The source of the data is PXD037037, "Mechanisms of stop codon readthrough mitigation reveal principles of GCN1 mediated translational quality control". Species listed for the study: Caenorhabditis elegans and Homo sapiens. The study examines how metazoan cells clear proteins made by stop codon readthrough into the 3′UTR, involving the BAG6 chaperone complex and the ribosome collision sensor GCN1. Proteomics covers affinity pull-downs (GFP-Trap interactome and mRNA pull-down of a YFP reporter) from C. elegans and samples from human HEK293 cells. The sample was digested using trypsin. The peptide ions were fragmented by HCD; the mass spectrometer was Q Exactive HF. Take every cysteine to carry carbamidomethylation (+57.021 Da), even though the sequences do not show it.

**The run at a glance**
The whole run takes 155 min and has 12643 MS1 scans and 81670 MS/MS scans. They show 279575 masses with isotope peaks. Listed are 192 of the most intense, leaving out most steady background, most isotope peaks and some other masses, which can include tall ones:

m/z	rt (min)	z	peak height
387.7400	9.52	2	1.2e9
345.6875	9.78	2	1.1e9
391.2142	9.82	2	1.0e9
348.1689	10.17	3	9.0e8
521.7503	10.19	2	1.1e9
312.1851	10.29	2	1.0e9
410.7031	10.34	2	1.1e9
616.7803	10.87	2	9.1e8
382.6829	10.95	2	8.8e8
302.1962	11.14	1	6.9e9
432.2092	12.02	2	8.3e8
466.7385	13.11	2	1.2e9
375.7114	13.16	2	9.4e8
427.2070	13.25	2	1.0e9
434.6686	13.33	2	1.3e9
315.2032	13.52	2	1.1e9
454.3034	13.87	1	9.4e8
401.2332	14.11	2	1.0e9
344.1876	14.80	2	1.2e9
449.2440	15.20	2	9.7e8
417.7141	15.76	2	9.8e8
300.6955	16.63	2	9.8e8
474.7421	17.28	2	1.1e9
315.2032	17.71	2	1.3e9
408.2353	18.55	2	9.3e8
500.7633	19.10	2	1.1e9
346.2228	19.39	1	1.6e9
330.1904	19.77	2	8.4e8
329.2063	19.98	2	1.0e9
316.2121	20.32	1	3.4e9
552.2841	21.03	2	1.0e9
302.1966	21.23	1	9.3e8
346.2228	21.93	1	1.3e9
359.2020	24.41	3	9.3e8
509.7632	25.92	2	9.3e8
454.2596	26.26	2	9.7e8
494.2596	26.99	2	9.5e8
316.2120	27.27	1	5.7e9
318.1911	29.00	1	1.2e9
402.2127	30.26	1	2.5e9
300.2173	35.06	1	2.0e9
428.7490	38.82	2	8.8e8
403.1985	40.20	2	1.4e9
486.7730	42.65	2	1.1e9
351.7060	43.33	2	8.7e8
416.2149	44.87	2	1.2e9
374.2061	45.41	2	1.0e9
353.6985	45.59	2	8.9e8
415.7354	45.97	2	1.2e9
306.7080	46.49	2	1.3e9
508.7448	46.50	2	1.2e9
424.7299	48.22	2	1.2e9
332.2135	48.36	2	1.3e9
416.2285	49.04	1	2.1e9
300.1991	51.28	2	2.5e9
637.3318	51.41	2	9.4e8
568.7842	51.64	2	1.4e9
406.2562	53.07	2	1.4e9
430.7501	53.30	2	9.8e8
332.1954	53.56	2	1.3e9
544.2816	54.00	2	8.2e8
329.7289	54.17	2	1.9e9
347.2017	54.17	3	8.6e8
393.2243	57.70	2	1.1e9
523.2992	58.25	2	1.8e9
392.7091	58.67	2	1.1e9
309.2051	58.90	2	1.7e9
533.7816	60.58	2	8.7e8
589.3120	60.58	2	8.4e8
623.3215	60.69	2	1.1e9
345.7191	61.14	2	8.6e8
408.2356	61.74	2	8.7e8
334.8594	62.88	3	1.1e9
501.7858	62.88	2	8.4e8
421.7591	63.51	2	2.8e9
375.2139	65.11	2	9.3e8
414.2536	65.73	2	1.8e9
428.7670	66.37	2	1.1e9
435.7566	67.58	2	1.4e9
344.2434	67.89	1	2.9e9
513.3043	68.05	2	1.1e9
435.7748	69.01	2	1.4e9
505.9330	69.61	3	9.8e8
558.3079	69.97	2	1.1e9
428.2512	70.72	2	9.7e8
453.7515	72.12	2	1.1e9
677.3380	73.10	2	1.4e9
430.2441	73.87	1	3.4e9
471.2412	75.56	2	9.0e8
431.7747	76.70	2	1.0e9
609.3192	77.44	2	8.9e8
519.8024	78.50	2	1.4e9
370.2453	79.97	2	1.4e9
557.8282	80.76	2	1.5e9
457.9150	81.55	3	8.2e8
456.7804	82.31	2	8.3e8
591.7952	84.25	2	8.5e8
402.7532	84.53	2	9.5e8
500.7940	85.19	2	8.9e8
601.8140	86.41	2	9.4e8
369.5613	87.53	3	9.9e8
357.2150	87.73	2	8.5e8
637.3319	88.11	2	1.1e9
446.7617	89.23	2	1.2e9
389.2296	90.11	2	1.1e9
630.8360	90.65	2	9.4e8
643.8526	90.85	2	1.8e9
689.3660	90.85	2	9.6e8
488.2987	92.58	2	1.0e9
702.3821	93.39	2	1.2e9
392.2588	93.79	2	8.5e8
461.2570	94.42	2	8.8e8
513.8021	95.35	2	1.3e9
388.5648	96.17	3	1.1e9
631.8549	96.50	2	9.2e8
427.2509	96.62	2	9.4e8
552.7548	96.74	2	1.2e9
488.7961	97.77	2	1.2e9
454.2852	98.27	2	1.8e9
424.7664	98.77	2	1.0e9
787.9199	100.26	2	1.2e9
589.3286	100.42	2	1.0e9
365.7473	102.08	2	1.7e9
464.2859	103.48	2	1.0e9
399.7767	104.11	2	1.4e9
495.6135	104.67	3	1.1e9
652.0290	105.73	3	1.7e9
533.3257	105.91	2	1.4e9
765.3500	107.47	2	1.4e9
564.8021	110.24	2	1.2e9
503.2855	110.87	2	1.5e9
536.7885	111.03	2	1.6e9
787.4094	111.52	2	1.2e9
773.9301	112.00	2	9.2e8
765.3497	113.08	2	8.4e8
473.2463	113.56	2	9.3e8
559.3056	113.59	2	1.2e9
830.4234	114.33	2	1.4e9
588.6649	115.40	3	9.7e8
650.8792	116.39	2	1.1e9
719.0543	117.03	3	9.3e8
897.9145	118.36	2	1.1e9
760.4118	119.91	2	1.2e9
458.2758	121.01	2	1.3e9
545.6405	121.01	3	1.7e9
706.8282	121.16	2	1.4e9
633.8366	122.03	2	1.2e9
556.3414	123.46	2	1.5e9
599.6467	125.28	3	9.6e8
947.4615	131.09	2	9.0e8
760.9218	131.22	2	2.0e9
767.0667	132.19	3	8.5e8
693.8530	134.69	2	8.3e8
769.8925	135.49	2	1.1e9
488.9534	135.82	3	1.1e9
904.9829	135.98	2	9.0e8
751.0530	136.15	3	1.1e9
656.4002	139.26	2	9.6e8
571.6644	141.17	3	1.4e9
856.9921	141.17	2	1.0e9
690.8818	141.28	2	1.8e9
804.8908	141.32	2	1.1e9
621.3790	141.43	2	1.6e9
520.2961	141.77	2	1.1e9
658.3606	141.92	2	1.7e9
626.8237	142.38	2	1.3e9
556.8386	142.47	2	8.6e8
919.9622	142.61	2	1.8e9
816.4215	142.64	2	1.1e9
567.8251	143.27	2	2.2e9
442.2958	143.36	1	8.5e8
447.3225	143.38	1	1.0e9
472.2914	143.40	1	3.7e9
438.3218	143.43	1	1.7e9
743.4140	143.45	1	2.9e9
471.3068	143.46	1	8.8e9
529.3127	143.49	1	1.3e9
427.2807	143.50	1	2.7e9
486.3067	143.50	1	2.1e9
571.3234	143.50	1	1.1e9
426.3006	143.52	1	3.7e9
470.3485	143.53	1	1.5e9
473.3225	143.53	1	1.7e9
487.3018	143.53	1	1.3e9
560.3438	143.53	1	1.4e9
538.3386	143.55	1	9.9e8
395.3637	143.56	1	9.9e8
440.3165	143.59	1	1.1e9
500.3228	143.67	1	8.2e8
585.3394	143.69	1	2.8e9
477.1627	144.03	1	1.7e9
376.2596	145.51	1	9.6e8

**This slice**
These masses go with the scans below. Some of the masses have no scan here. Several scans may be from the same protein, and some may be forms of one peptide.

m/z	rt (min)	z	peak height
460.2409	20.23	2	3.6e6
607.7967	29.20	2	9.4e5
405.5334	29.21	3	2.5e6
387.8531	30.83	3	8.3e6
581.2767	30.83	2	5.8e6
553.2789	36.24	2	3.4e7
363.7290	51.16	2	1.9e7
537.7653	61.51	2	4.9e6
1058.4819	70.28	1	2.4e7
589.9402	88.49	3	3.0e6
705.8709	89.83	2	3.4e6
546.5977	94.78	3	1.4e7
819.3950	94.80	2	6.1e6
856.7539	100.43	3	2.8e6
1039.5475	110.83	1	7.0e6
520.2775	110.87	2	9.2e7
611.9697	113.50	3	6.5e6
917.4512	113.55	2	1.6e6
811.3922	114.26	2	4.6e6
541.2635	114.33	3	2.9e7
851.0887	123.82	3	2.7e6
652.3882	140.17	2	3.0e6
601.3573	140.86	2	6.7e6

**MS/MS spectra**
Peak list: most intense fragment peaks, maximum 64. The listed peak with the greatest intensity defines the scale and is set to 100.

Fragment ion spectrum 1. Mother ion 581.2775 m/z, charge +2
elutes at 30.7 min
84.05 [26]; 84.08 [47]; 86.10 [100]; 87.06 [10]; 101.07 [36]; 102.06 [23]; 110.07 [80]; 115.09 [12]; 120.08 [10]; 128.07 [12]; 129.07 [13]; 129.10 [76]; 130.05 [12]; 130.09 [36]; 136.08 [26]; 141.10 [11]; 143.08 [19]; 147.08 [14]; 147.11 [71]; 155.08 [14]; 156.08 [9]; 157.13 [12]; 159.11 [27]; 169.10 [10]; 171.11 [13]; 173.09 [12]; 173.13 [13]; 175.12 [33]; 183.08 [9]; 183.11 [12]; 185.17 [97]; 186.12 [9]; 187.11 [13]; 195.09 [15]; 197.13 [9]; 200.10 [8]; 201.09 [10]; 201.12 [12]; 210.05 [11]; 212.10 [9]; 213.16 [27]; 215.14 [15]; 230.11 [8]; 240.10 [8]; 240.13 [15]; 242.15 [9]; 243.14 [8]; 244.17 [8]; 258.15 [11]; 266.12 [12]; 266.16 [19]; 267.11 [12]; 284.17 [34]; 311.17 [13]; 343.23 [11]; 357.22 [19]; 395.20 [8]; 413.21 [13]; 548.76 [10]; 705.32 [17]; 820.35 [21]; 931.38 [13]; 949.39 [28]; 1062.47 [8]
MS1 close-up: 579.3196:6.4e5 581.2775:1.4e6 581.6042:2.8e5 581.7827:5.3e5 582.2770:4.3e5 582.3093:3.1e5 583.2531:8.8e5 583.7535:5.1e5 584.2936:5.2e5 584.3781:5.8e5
Peaks accounted for:
- y1, 147.11
- y2, 284.17
- y3, 413.21
- y5, 705.32
- y6, 820.35
- y7, 949.39
- y8, 1062.47
- b2, 213.16
- y1-H2O, 129.10
- y1-NH3, 130.09
- y2-H2O, 266.16
- y3-H2O, 395.20
- y7-H2O, 931.38
- a2, 185.17
- LE-CO internal, 215.14
- LE internal, 243.14
- EH internal, 267.11
- immonium E-H2O, 84.05
- immonium K-NH3, 84.08
- immonium L/I, 86.10
- immonium E, 102.06
- immonium H, 110.07
- immonium Y, 136.08
Putative peptide: VLEDYEEHK (prob. 99%)

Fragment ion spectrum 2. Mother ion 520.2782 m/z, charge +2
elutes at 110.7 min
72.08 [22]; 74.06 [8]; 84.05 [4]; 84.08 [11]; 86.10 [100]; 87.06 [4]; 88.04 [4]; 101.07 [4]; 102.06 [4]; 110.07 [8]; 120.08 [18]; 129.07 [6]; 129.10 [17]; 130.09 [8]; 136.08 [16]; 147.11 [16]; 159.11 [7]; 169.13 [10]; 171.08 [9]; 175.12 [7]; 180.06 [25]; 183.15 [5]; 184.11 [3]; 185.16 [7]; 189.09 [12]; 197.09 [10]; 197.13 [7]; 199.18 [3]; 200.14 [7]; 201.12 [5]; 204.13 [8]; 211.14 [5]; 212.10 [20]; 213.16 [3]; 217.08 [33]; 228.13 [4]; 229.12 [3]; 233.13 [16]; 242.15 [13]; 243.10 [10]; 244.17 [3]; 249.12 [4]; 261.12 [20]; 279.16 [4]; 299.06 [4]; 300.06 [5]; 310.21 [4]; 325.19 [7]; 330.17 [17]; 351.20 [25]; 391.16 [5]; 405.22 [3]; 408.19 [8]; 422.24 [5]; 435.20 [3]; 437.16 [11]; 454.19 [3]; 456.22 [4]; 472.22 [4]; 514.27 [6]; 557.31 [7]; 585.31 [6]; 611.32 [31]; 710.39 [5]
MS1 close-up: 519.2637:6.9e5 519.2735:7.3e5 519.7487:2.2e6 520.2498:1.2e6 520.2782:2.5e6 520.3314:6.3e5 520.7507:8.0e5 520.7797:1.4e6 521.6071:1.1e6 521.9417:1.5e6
Peaks accounted for:
- y1, 147.11
- y2, 204.13
- y3, 351.20
- y4, 514.27
- y5, 611.32
- y6, 710.39
- b2, 217.08
- b3, 330.17
- y1-H2O, 129.10
- y1-NH3, 130.09
- y4-NH3++, 249.12
- a1, 74.06
- a2, 189.09
- VP-CO internal, 169.13
- LV-CO internal, 185.16
- VP internal, 197.13
- DL-CO internal, 201.12
- LV internal, 213.16
- DL internal, 229.12
- PY-CO internal, 233.13
- PY internal, 261.12
- LVP internal, 310.21
- PYF internal, 408.19
- immonium V, 72.08
- immonium K-NH3, 84.08
- immonium L/I, 86.10
- immonium D, 88.04
- immonium F, 120.08
- immonium Y, 136.08
Putative peptide: TDLVPYFGK (prob. 99%)

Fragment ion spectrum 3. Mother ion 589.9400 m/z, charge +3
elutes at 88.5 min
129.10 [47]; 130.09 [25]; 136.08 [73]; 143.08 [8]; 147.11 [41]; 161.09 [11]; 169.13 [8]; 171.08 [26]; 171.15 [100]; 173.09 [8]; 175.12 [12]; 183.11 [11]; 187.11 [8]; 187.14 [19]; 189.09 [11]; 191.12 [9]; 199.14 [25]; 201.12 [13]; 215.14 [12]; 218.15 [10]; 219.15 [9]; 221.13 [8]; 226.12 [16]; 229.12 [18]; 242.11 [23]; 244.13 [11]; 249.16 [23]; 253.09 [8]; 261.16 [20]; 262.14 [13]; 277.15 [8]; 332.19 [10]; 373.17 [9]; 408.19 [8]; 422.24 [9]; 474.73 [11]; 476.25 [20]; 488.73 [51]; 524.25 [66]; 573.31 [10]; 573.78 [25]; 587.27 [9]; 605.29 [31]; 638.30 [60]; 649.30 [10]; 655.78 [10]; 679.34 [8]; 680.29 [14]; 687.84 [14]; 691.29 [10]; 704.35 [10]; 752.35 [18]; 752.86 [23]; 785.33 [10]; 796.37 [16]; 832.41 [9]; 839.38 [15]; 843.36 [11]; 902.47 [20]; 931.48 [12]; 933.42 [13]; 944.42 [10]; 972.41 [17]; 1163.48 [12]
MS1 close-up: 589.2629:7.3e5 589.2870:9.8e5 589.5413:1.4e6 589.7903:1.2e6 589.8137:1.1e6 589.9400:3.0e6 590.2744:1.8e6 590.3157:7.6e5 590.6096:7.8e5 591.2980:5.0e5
Peaks accounted for:
- y1, 147.11
- y2, 262.14
- y5, 649.30
- y6, 796.37
- y7, 933.42
- y9, 1163.48
- y10++, 655.78
- y11++, 691.29
- y13++, 785.33
- b2, 199.14
- y1-H2O, 129.10
- y1-NH3, 130.09
- y2-H2O, 244.13
- y3-NH3, 373.17
- a2, 171.15
Putative peptide: VVSTAFDDHFMQQDK (prob. 99%)

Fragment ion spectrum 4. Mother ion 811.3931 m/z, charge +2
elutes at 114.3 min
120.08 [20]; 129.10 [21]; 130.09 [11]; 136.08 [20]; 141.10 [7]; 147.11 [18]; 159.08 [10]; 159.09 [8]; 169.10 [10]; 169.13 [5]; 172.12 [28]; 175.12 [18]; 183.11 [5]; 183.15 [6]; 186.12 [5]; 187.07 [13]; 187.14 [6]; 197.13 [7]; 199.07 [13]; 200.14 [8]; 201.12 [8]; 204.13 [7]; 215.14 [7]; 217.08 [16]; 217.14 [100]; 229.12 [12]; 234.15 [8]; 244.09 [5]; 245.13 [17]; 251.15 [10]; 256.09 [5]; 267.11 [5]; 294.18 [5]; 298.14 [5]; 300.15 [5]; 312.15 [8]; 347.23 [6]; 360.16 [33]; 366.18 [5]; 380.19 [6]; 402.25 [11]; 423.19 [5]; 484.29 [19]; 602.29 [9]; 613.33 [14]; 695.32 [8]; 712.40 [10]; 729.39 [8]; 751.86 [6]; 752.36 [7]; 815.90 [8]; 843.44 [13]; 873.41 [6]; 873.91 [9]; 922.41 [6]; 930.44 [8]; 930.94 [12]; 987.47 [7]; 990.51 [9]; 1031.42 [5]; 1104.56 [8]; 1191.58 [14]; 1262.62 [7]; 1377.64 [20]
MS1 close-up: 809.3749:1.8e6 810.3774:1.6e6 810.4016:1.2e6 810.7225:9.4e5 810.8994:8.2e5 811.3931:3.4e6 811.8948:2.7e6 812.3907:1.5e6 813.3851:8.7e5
Peaks accounted for:
- y1, 147.11
- y2, 234.15
- y3, 347.23
- y4, 484.29
- y5, 613.33
- y6, 712.40
- y7, 843.44
- y8, 990.51
- y9, 1104.56
- y10, 1191.58
- y11, 1262.62
- y12, 1377.64
- b2, 245.13
- b3, 360.16
- y1-H2O, 129.10
- y1-NH3, 130.09
- a2, 217.14
- AS internal, 159.08
- LS-H2O internal, 183.11
- DA internal, 187.07
- LS internal, 201.12
- ID internal, 229.12
- HL internal, 251.15
- EH internal, 267.11
- IDA internal, 300.15
- VEH internal, 366.18
- EHL internal, 380.19
- immonium F, 120.08
Putative peptide: MIDASNFMVEHLSK (prob. 99%)

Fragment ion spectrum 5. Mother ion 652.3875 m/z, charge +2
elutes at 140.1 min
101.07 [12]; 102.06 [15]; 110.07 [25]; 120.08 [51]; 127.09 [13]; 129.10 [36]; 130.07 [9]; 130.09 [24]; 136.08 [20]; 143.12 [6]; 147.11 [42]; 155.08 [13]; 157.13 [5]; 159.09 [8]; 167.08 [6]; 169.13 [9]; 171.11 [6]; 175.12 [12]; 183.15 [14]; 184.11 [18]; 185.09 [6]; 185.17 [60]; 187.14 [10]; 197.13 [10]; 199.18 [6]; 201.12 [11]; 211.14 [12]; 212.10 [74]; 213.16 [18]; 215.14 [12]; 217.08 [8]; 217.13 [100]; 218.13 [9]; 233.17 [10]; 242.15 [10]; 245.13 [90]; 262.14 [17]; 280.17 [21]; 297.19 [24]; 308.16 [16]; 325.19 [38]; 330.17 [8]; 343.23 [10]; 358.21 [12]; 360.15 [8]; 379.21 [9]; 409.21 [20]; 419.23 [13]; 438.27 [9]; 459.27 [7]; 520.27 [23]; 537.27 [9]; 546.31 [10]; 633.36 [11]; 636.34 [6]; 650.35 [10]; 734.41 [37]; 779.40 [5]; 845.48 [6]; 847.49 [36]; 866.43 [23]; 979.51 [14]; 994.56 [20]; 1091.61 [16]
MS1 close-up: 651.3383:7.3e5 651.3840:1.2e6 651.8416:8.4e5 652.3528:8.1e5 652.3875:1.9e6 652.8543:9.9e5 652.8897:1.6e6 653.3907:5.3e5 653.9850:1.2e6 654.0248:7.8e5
Peaks accounted for:
- y1, 147.11
- y4, 419.23
- y5, 520.27
- y6, 633.36
- y7, 734.41
- y8, 847.49
- y9, 994.56
- y10, 1091.61
- y10++, 546.31
- b2, 213.16
- y1-H2O, 129.10
- y1-NH3, 130.09
- a2, 185.17
- IPF internal, 358.21
- immonium F, 120.08
Putative peptide: VIPFITLTGNTK (prob. 99%)

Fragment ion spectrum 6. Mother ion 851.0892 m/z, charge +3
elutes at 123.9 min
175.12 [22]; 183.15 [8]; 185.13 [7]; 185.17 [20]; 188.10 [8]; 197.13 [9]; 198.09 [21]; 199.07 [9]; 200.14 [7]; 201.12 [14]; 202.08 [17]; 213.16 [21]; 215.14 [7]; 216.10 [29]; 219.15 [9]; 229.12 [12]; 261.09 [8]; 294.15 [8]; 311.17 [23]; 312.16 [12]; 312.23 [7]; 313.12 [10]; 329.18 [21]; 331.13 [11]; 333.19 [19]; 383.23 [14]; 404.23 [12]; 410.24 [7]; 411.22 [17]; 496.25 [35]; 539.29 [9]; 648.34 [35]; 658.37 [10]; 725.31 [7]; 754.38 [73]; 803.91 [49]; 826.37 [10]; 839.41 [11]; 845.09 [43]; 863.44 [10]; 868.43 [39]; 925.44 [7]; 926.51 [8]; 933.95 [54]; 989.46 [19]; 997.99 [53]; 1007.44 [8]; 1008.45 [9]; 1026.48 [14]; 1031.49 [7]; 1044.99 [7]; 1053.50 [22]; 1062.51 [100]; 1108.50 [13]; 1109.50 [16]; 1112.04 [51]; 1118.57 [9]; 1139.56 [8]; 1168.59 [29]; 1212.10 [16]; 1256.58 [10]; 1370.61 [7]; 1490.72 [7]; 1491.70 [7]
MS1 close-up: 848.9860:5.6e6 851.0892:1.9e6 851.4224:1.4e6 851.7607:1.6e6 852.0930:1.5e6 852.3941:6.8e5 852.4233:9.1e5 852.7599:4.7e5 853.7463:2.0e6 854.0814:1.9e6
Peaks accounted for:
- y1, 175.12
- y4, 496.25
- y7, 725.31
- y8, 826.37
- y9, 925.44
- y10, 1026.48
- y11, 1139.56
- y12++, 648.34
- y14++, 754.38
- y15++, 803.91
- y16++, 868.43
- y17++, 933.95
- y18++, 997.99
- y19++, 1062.51
- y20++, 1112.04
- y21++, 1168.59
- y22++, 1212.10
- b2, 216.10
- b3, 329.18
- b11, 1256.58
- b15++, 863.44
- y14-NH3, 1490.72
- y18-NH3++, 989.46
- y19-H2O++, 1053.50
- b2-H2O, 198.09
- b2-NH3, 199.07
- b3-H2O, 311.17
- b3-NH3, 312.16
- b4-H2O, 410.24
- b4-NH3, 411.22
- b5-H2O, 539.29
- a2, 188.10
- precursor-H2O+++, 845.09
- LV-CO internal, 185.17
- VP internal, 197.13
- SL internal, 201.12
- LV internal, 213.16
- IT internal, 215.14
- VE internal, 229.12
- ME internal, 261.09
- TGGD internal, 331.13
Putative peptide: QSLVEQMEVPDRITVTGGDTYGR (prob. 99%)

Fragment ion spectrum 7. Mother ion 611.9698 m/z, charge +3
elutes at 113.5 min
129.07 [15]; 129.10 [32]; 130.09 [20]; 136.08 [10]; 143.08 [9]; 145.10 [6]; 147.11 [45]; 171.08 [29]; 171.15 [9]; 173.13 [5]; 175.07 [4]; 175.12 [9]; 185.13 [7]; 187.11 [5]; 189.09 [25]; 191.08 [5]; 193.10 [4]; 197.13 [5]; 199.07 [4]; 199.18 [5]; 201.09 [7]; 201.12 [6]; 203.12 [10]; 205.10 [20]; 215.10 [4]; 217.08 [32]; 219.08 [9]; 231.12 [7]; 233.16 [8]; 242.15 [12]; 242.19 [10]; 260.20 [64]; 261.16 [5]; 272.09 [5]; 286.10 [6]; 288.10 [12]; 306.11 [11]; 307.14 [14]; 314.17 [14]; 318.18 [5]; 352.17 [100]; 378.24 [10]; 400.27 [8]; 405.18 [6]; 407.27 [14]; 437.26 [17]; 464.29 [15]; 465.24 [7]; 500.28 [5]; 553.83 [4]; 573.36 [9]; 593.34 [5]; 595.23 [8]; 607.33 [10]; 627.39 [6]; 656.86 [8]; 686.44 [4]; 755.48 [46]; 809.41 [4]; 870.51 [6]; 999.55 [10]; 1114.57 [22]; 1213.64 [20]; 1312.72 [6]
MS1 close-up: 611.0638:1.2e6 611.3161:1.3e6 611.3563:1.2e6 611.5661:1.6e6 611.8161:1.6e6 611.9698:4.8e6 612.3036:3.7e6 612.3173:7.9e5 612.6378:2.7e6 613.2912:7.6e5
Peaks accounted for:
- y1, 147.11
- y2, 260.20
- y6, 755.48
- y6++, 378.24
- y7, 870.51
- y8, 999.55
- y8++, 500.28
- y9, 1114.57
- y10, 1213.64
- y10++, 607.33
- y11, 1312.72
- y11++, 656.86
- y14++, 809.41
- b2, 217.08
- y1-H2O, 129.10
- y1-NH3, 130.09
- y2-H2O, 242.19
- b2-H2O, 199.07
- b3-H2O, 286.10
- a2, 189.09
- SSM-H2O internal, 288.10
- SSM internal, 306.11
- VVD internal, 314.17
- SSMV internal, 405.18
Putative peptide: TDSSMVVDEDPLRELK (prob. 99%)

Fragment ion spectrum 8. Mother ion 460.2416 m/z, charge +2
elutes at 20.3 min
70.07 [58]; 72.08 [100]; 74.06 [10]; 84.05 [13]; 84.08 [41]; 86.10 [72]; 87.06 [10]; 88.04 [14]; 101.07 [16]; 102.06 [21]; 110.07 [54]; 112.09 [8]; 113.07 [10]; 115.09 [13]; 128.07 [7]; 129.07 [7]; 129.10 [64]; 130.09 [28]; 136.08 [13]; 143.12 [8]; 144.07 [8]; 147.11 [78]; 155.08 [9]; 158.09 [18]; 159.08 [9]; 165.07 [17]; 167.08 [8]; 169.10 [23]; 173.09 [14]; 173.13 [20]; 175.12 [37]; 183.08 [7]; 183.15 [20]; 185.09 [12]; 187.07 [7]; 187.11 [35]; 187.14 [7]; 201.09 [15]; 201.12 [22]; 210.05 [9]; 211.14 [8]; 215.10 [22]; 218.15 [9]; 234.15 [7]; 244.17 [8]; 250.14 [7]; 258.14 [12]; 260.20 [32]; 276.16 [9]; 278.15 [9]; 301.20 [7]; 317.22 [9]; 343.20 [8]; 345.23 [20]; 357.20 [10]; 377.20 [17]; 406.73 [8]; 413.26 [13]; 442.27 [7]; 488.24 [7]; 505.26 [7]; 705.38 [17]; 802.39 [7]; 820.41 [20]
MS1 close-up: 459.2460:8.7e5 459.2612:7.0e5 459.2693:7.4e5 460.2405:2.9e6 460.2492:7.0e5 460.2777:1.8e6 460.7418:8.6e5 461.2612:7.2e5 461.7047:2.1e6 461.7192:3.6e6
Peaks accounted for:
- y1, 147.11
- y2, 276.16
- y3, 377.20
- y4, 505.26
- y6, 705.38
- y7, 820.41
- b2, 215.10
- y1-H2O, 129.10
- y1-NH3, 130.09
- y2-H2O, 258.14
- y4-NH3, 488.24
- y7-H2O, 802.39
- a2, 187.11
- LQT internal, 343.20
- immonium V, 72.08
- immonium T, 74.06
- immonium E-H2O, 84.05
- immonium K-NH3, 84.08
- immonium L/I, 86.10
- immonium D, 88.04
- immonium Q, 101.07
- immonium E, 102.06
Putative peptide: VDSLQTEK (prob. 99%)

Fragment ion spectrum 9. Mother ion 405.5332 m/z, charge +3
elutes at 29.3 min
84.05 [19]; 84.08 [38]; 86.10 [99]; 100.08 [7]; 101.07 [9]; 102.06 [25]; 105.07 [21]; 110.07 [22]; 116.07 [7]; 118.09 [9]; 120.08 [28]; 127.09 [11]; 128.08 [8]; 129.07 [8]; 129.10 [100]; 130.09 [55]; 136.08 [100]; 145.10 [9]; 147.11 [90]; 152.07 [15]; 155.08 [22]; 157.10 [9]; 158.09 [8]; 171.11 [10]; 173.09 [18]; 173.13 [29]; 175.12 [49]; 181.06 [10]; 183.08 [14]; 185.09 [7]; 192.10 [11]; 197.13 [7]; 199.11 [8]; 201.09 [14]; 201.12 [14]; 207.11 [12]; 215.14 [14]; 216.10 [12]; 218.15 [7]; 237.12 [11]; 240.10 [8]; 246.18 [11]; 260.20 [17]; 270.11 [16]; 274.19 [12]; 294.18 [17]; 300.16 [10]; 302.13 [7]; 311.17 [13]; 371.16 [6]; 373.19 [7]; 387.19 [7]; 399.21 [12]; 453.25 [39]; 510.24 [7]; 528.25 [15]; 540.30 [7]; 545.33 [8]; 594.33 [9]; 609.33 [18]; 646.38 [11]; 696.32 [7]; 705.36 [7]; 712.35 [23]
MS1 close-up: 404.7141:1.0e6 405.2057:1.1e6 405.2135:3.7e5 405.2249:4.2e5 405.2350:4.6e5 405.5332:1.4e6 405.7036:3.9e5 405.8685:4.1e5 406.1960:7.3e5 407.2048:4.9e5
Peaks accounted for:
- y1, 175.12
- y3, 399.21
- y4, 528.25
- b2, 197.13
- y1-NH3, 158.09
- y4-H2O, 510.24
- immonium E-H2O, 84.05
- immonium L/I, 86.10
- immonium E, 102.06
- immonium H, 110.07
Putative peptide: VPTM[Oxidation]EIESHR (prob. 90%)

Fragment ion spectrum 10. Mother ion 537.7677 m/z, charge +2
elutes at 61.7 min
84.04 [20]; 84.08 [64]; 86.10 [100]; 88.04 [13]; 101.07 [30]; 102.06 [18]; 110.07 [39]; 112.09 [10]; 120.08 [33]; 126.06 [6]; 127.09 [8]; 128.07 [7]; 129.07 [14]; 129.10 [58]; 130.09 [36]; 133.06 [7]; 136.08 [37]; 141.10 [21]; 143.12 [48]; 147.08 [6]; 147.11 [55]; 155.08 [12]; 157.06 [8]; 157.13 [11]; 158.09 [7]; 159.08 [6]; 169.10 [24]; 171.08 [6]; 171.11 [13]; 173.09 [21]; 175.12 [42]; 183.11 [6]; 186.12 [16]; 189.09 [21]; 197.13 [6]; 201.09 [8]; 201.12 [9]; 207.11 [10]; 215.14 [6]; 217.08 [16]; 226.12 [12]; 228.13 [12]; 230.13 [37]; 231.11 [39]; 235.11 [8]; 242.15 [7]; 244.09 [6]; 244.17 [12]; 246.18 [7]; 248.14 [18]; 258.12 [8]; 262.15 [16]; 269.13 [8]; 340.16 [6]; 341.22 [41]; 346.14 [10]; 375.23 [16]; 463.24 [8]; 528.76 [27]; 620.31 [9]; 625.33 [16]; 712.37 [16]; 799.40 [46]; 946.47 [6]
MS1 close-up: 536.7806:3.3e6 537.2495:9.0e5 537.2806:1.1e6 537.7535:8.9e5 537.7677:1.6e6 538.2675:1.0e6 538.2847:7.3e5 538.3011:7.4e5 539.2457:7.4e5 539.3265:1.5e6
Peaks accounted for:
- y1, 175.12
- y2, 262.15
- y3, 375.23
- y5, 625.33
- y6, 712.37
- y7, 799.40
- y8, 946.47
- y1-NH3, 158.09
- b2-H2O, 258.12
- b3-NH3, 346.14
- a1, 101.07
- a2, 248.14
- precursor-H2O++, 528.76
- immonium Q-NH3, 84.04
- immonium L/I, 86.10
- immonium R-NH3, 112.09
- immonium F, 120.08
- immonium Y, 136.08
Putative peptide: QFSSSYLSR (prob. 95%)

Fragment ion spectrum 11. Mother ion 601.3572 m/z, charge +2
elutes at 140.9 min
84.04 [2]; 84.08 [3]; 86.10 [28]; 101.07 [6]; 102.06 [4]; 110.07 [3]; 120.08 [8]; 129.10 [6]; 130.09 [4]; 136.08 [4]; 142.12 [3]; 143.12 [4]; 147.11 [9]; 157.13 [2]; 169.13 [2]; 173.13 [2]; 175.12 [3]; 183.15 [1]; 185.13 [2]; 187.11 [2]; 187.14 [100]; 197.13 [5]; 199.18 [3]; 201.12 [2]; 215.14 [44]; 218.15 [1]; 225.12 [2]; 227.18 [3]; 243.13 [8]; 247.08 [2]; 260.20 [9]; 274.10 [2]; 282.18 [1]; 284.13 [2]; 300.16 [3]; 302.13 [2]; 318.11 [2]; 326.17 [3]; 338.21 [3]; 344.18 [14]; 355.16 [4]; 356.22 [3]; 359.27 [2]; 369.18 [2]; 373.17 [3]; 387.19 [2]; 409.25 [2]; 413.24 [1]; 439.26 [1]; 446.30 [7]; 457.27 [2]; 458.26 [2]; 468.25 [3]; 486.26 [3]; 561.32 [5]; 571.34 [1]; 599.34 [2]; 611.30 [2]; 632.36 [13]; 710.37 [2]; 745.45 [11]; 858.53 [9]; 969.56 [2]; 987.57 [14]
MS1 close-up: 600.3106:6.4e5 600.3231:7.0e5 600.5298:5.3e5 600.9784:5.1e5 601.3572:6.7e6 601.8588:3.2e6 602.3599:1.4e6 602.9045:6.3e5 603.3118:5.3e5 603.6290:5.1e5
Peaks accounted for:
- y1, 147.11
- y2, 260.20
- y3, 359.27
- y4, 446.30
- y5, 561.32
- y6, 632.36
- y7, 745.45
- y8, 858.53
- y9, 987.57
- b2, 215.14
- b3, 344.18
- b4, 457.27
- y1-H2O, 129.10
- y1-NH3, 130.09
- y9-H2O, 969.56
- b2-H2O, 197.13
- b3-H2O, 326.17
- b4-H2O, 439.26
- a2, 187.14
- LA-CO internal, 157.13
- LA internal, 185.13
- SV internal, 187.11
- LL-CO internal, 199.18
- LE-H2O internal, 225.12
- LL internal, 227.18
- LE internal, 243.13
- ADS internal, 274.10
- DSV-H2O internal, 284.13
- LAD internal, 300.16
- DSV internal, 302.13
- LEL-H2O internal, 338.21
- LEL internal, 356.22
- ADSV internal, 373.17
- LADS internal, 387.19
- LLAD internal, 413.24
- immonium E-H2O, 84.04
- immonium K-NH3, 84.08
- immonium L/I, 86.10
- immonium E, 102.06
Putative peptide: TLELLADSVLK (prob. 99%)

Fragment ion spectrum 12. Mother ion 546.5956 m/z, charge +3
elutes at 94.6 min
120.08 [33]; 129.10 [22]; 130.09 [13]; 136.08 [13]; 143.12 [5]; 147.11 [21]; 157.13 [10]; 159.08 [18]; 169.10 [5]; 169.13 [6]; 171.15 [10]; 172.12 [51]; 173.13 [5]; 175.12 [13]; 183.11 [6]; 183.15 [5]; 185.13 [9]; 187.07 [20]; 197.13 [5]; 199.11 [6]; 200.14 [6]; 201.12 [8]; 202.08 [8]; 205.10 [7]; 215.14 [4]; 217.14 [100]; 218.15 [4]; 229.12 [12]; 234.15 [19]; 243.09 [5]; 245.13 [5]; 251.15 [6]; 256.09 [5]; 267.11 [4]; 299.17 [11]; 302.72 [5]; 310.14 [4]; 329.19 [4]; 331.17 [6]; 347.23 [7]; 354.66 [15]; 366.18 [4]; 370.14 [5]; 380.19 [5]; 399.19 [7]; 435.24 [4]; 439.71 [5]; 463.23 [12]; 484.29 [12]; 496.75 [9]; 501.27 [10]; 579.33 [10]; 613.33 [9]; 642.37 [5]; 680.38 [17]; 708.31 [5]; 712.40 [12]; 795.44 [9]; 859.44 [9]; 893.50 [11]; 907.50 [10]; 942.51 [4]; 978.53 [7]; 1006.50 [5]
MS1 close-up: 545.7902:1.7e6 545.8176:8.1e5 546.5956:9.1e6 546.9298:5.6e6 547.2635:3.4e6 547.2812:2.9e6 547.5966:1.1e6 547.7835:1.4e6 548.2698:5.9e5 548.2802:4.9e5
Relative to scan 4, the neutral mass is about 15.99 Da heavier. Shared peaks include scan 4's b2, y1, y2, y3, y4, y5 and y6. Moved by the same mass: that scan's y7 to 859.44, y8 to 1006.50.
Peaks accounted for:
- y1, 147.11
- y2, 234.15
- y3, 347.23
- y4, 484.29
- y5, 613.33
- y6, 712.40
- y7, 859.44
- y8, 1006.50
- b2, 245.13
- y1-H2O, 129.10
- y1-NH3, 130.09
- y8-CH4SO, 942.51
- a2, 217.14
- VEH internal, 366.18
- EHL internal, 380.19
- immonium F, 120.08
Putative peptide: MIDASNFM[Oxidation]VEHLSK (prob. 99%)

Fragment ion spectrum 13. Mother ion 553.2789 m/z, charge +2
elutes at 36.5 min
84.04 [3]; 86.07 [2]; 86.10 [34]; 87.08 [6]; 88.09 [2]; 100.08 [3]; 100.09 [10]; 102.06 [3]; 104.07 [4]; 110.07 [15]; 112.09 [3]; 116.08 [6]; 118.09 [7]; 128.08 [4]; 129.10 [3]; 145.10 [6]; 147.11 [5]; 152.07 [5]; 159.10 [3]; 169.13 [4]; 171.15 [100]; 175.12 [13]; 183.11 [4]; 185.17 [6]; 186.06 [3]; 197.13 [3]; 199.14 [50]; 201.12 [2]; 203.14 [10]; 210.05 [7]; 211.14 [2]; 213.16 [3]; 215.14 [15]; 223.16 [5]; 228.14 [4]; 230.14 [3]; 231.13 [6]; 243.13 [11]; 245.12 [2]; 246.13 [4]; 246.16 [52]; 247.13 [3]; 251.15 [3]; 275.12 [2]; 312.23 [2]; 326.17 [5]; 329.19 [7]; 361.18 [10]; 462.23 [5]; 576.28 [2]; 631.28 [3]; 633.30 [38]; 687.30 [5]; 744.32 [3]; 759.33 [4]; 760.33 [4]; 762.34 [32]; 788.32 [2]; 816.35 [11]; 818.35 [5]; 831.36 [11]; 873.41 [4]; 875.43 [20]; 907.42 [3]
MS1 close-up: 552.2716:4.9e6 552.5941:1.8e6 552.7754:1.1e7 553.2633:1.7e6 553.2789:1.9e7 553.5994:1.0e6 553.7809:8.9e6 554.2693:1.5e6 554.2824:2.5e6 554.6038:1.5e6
Peaks accounted for: no assignments
Putative peptide: unknown

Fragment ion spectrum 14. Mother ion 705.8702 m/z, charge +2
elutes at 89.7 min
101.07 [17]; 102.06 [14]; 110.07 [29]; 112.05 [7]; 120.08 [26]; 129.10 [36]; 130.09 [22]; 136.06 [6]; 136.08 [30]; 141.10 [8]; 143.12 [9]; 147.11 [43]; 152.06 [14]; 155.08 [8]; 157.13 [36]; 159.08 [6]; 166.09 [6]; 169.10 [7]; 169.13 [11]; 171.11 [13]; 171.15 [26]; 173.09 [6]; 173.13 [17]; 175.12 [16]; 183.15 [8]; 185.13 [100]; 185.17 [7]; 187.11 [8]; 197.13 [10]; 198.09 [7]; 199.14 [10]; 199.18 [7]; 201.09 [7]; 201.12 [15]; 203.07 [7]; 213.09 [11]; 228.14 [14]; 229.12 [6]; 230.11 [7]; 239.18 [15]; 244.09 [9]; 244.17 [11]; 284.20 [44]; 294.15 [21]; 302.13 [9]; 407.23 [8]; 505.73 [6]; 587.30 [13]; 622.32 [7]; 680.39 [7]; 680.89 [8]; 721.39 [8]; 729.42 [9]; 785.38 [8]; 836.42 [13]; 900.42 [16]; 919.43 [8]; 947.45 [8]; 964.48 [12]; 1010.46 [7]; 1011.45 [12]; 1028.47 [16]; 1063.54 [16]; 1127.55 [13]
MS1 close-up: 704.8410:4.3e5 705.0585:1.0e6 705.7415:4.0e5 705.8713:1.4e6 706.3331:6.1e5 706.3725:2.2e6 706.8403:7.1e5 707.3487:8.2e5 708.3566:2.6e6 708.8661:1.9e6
Peaks accounted for:
- y1, 147.11
- y2, 294.15
- y3, 407.23
- y5, 622.32
- y6, 785.38
- y7, 900.42
- y8, 1028.47
- y9, 1127.55
- b2, 185.13
- b3, 284.20
- y1-H2O, 129.10
- y1-NH3, 130.09
- y6-CH4SO, 721.39
- y7-CH4SO, 836.42
- y8-CH4SO, 964.48
- y8-H2O, 1010.46
- y8-NH3, 1011.45
- y8-H2O++, 505.73
- y9-CH4SO, 1063.54
- a2, 157.13
- AV-CO internal, 143.12
- AV internal, 171.11
- VV-CO internal, 171.15
- VV internal, 199.14
- VQ internal, 228.14
- QD internal, 244.09
- immonium Q, 101.07
- immonium Y, 136.08
Putative peptide: LAVVQDYNTLM[Oxidation]K (prob. 99%)

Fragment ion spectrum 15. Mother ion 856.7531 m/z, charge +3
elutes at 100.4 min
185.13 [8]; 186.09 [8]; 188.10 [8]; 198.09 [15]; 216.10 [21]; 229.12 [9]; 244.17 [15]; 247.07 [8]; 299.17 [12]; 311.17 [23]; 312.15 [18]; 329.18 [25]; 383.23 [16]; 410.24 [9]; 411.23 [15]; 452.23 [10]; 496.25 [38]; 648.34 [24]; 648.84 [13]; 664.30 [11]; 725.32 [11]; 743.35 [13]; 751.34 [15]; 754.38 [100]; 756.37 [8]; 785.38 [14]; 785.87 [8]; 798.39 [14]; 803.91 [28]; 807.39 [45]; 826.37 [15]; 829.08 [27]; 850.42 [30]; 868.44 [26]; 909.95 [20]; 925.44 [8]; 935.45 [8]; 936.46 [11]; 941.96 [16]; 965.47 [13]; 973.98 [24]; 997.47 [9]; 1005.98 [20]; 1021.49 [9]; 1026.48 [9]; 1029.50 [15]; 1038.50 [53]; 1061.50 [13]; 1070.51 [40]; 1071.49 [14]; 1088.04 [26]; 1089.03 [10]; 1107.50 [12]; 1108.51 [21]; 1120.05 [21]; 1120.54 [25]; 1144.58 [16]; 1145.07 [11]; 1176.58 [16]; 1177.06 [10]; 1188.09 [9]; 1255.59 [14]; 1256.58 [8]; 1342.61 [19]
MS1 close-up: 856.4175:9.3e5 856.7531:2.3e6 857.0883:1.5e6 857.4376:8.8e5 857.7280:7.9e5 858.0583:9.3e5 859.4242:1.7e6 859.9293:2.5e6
Peaks accounted for:
- y4, 496.25
- y7, 725.32
- y8, 826.37
- y9, 925.44
- y10, 1026.48
- y12++, 648.34
- y14++, 754.38
- y15++, 803.91
- y16++, 868.44
- y17++, 941.96
- y18++, 1005.98
- y19++, 1070.51
- y20++, 1120.05
- y21++, 1176.58
- b2, 216.10
- b3, 329.18
- y17-CH4SO++, 909.95
- y18-CH4SO++, 973.98
- y18-NH3++, 997.47
- y19-CH4SO++, 1038.50
- y19-H2O++, 1061.50
- y20-CH4SO++, 1088.04
- y21-CH4SO++, 1144.58
- b2-H2O, 198.09
- b3-H2O, 311.17
- b3-NH3, 312.15
- b4-H2O, 410.24
- b4-NH3, 411.23
- a2, 188.10
- precursor-H2O+++, 850.42
- VE internal, 229.12
Putative peptide: QSLVEQM[Oxidation]EVPDRITVTGGDTYGR picked at isotope +1 (prob. 99%)

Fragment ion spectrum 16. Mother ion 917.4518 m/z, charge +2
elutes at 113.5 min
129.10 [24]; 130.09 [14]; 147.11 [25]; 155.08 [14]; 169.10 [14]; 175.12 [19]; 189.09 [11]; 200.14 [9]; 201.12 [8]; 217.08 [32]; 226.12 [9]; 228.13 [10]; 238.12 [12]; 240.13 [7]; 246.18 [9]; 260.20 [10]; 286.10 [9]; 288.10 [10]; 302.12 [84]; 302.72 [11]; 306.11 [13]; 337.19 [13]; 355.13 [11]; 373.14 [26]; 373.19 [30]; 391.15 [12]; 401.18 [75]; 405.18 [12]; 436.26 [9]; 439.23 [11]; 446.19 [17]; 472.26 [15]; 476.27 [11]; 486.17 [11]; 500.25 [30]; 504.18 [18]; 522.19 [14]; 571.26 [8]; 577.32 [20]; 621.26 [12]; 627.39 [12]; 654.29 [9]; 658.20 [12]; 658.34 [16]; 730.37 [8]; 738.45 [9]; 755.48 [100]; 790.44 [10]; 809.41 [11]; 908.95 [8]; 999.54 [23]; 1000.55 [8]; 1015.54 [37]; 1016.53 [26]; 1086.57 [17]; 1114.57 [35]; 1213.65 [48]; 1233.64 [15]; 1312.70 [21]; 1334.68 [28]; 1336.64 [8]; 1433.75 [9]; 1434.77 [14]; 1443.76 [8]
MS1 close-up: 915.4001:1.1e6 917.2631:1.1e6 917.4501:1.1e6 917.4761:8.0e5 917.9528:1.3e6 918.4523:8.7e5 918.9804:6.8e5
Same neutral mass as scan 7, in a different charge state and at about the same time. Recurring here: that scan's y1, y2, y6, y8, y9, y10, y11 and y14++.
Peaks accounted for:
- y1, 147.11
- y2, 260.20
- y6, 755.48
- y8, 999.54
- y9, 1114.57
- y10, 1213.65
- y11, 1312.70
- y12, 1443.76
- y14++, 809.41
- b2, 217.08
- b4, 391.15
- b5, 522.19
- b6, 621.26
- y1-H2O, 129.10
- y1-NH3, 130.09
- y6-NH3, 738.45
- b3-H2O, 286.10
- b4-H2O, 373.14
- b5-H2O, 504.18
- a2, 189.09
- SSM-H2O internal, 288.10
- SSM internal, 306.11
- SSMV internal, 405.18
Putative peptide: TDSSMVVDEDPLRELK (prob. 99%)

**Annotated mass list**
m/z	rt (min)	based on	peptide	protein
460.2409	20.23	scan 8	VDSLQTEK	BAAT_C domain-containing protein (O01862)
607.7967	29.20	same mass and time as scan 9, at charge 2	VPTM[Oxidation]EIESHR	dhc-1
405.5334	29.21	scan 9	VPTM[Oxidation]EIESHR	dhc-1
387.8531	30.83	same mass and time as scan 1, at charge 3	VLEDYEEHK	mct-3
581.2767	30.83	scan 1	VLEDYEEHK	mct-3
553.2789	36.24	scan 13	unknown	-
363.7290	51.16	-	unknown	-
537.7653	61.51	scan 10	QFSSSYLSR	KRT9 of Homo sapiens (or a close relative), a contaminant
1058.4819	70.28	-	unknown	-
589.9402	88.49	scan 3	VVSTAFDDHFMQQDK	dhc-1
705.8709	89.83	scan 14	LAVVQDYNTLM[Oxidation]K	dhc-1
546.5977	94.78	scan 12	MIDASNFM[Oxidation]VEHLSK	ddp-1
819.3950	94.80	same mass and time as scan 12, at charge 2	MIDASNFM[Oxidation]VEHLSK	ddp-1
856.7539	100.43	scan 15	QSLVEQM[Oxidation]EVPDRITVTGGDTYGR picked at isotope +1	mff-2
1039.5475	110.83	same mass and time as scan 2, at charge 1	TDLVPYFGK	lmp-1
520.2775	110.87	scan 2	TDLVPYFGK	lmp-1
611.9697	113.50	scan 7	TDSSMVVDEDPLRELK	mff-2
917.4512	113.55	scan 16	TDSSMVVDEDPLRELK	mff-2
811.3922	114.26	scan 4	MIDASNFMVEHLSK	ddp-1
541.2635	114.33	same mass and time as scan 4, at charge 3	MIDASNFMVEHLSK	ddp-1
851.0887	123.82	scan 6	QSLVEQMEVPDRITVTGGDTYGR	mff-2
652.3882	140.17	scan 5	VIPFITLTGNTK	Evolutionarily conserved signaling intermediate in Toll pathway, mitochondrial (Q9N580)
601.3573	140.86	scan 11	TLELLADSVLK	dhc-1

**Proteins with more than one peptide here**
- Scans 3, 9, 11 and 14: 4 peptides of Dynein heavy chain, cytoplasmic (dhc-1, Q19020). These scans cover residues 322-333, 1747-1757, 2494-2503 and 3957-3971 of its 4568 residues.
- Scans 6, 7, 15 and 16: 2 peptides of Mitochondrial fission factor (mff-2, P91344). These scans cover residues 28-50 and 98-113 of its 161 residues.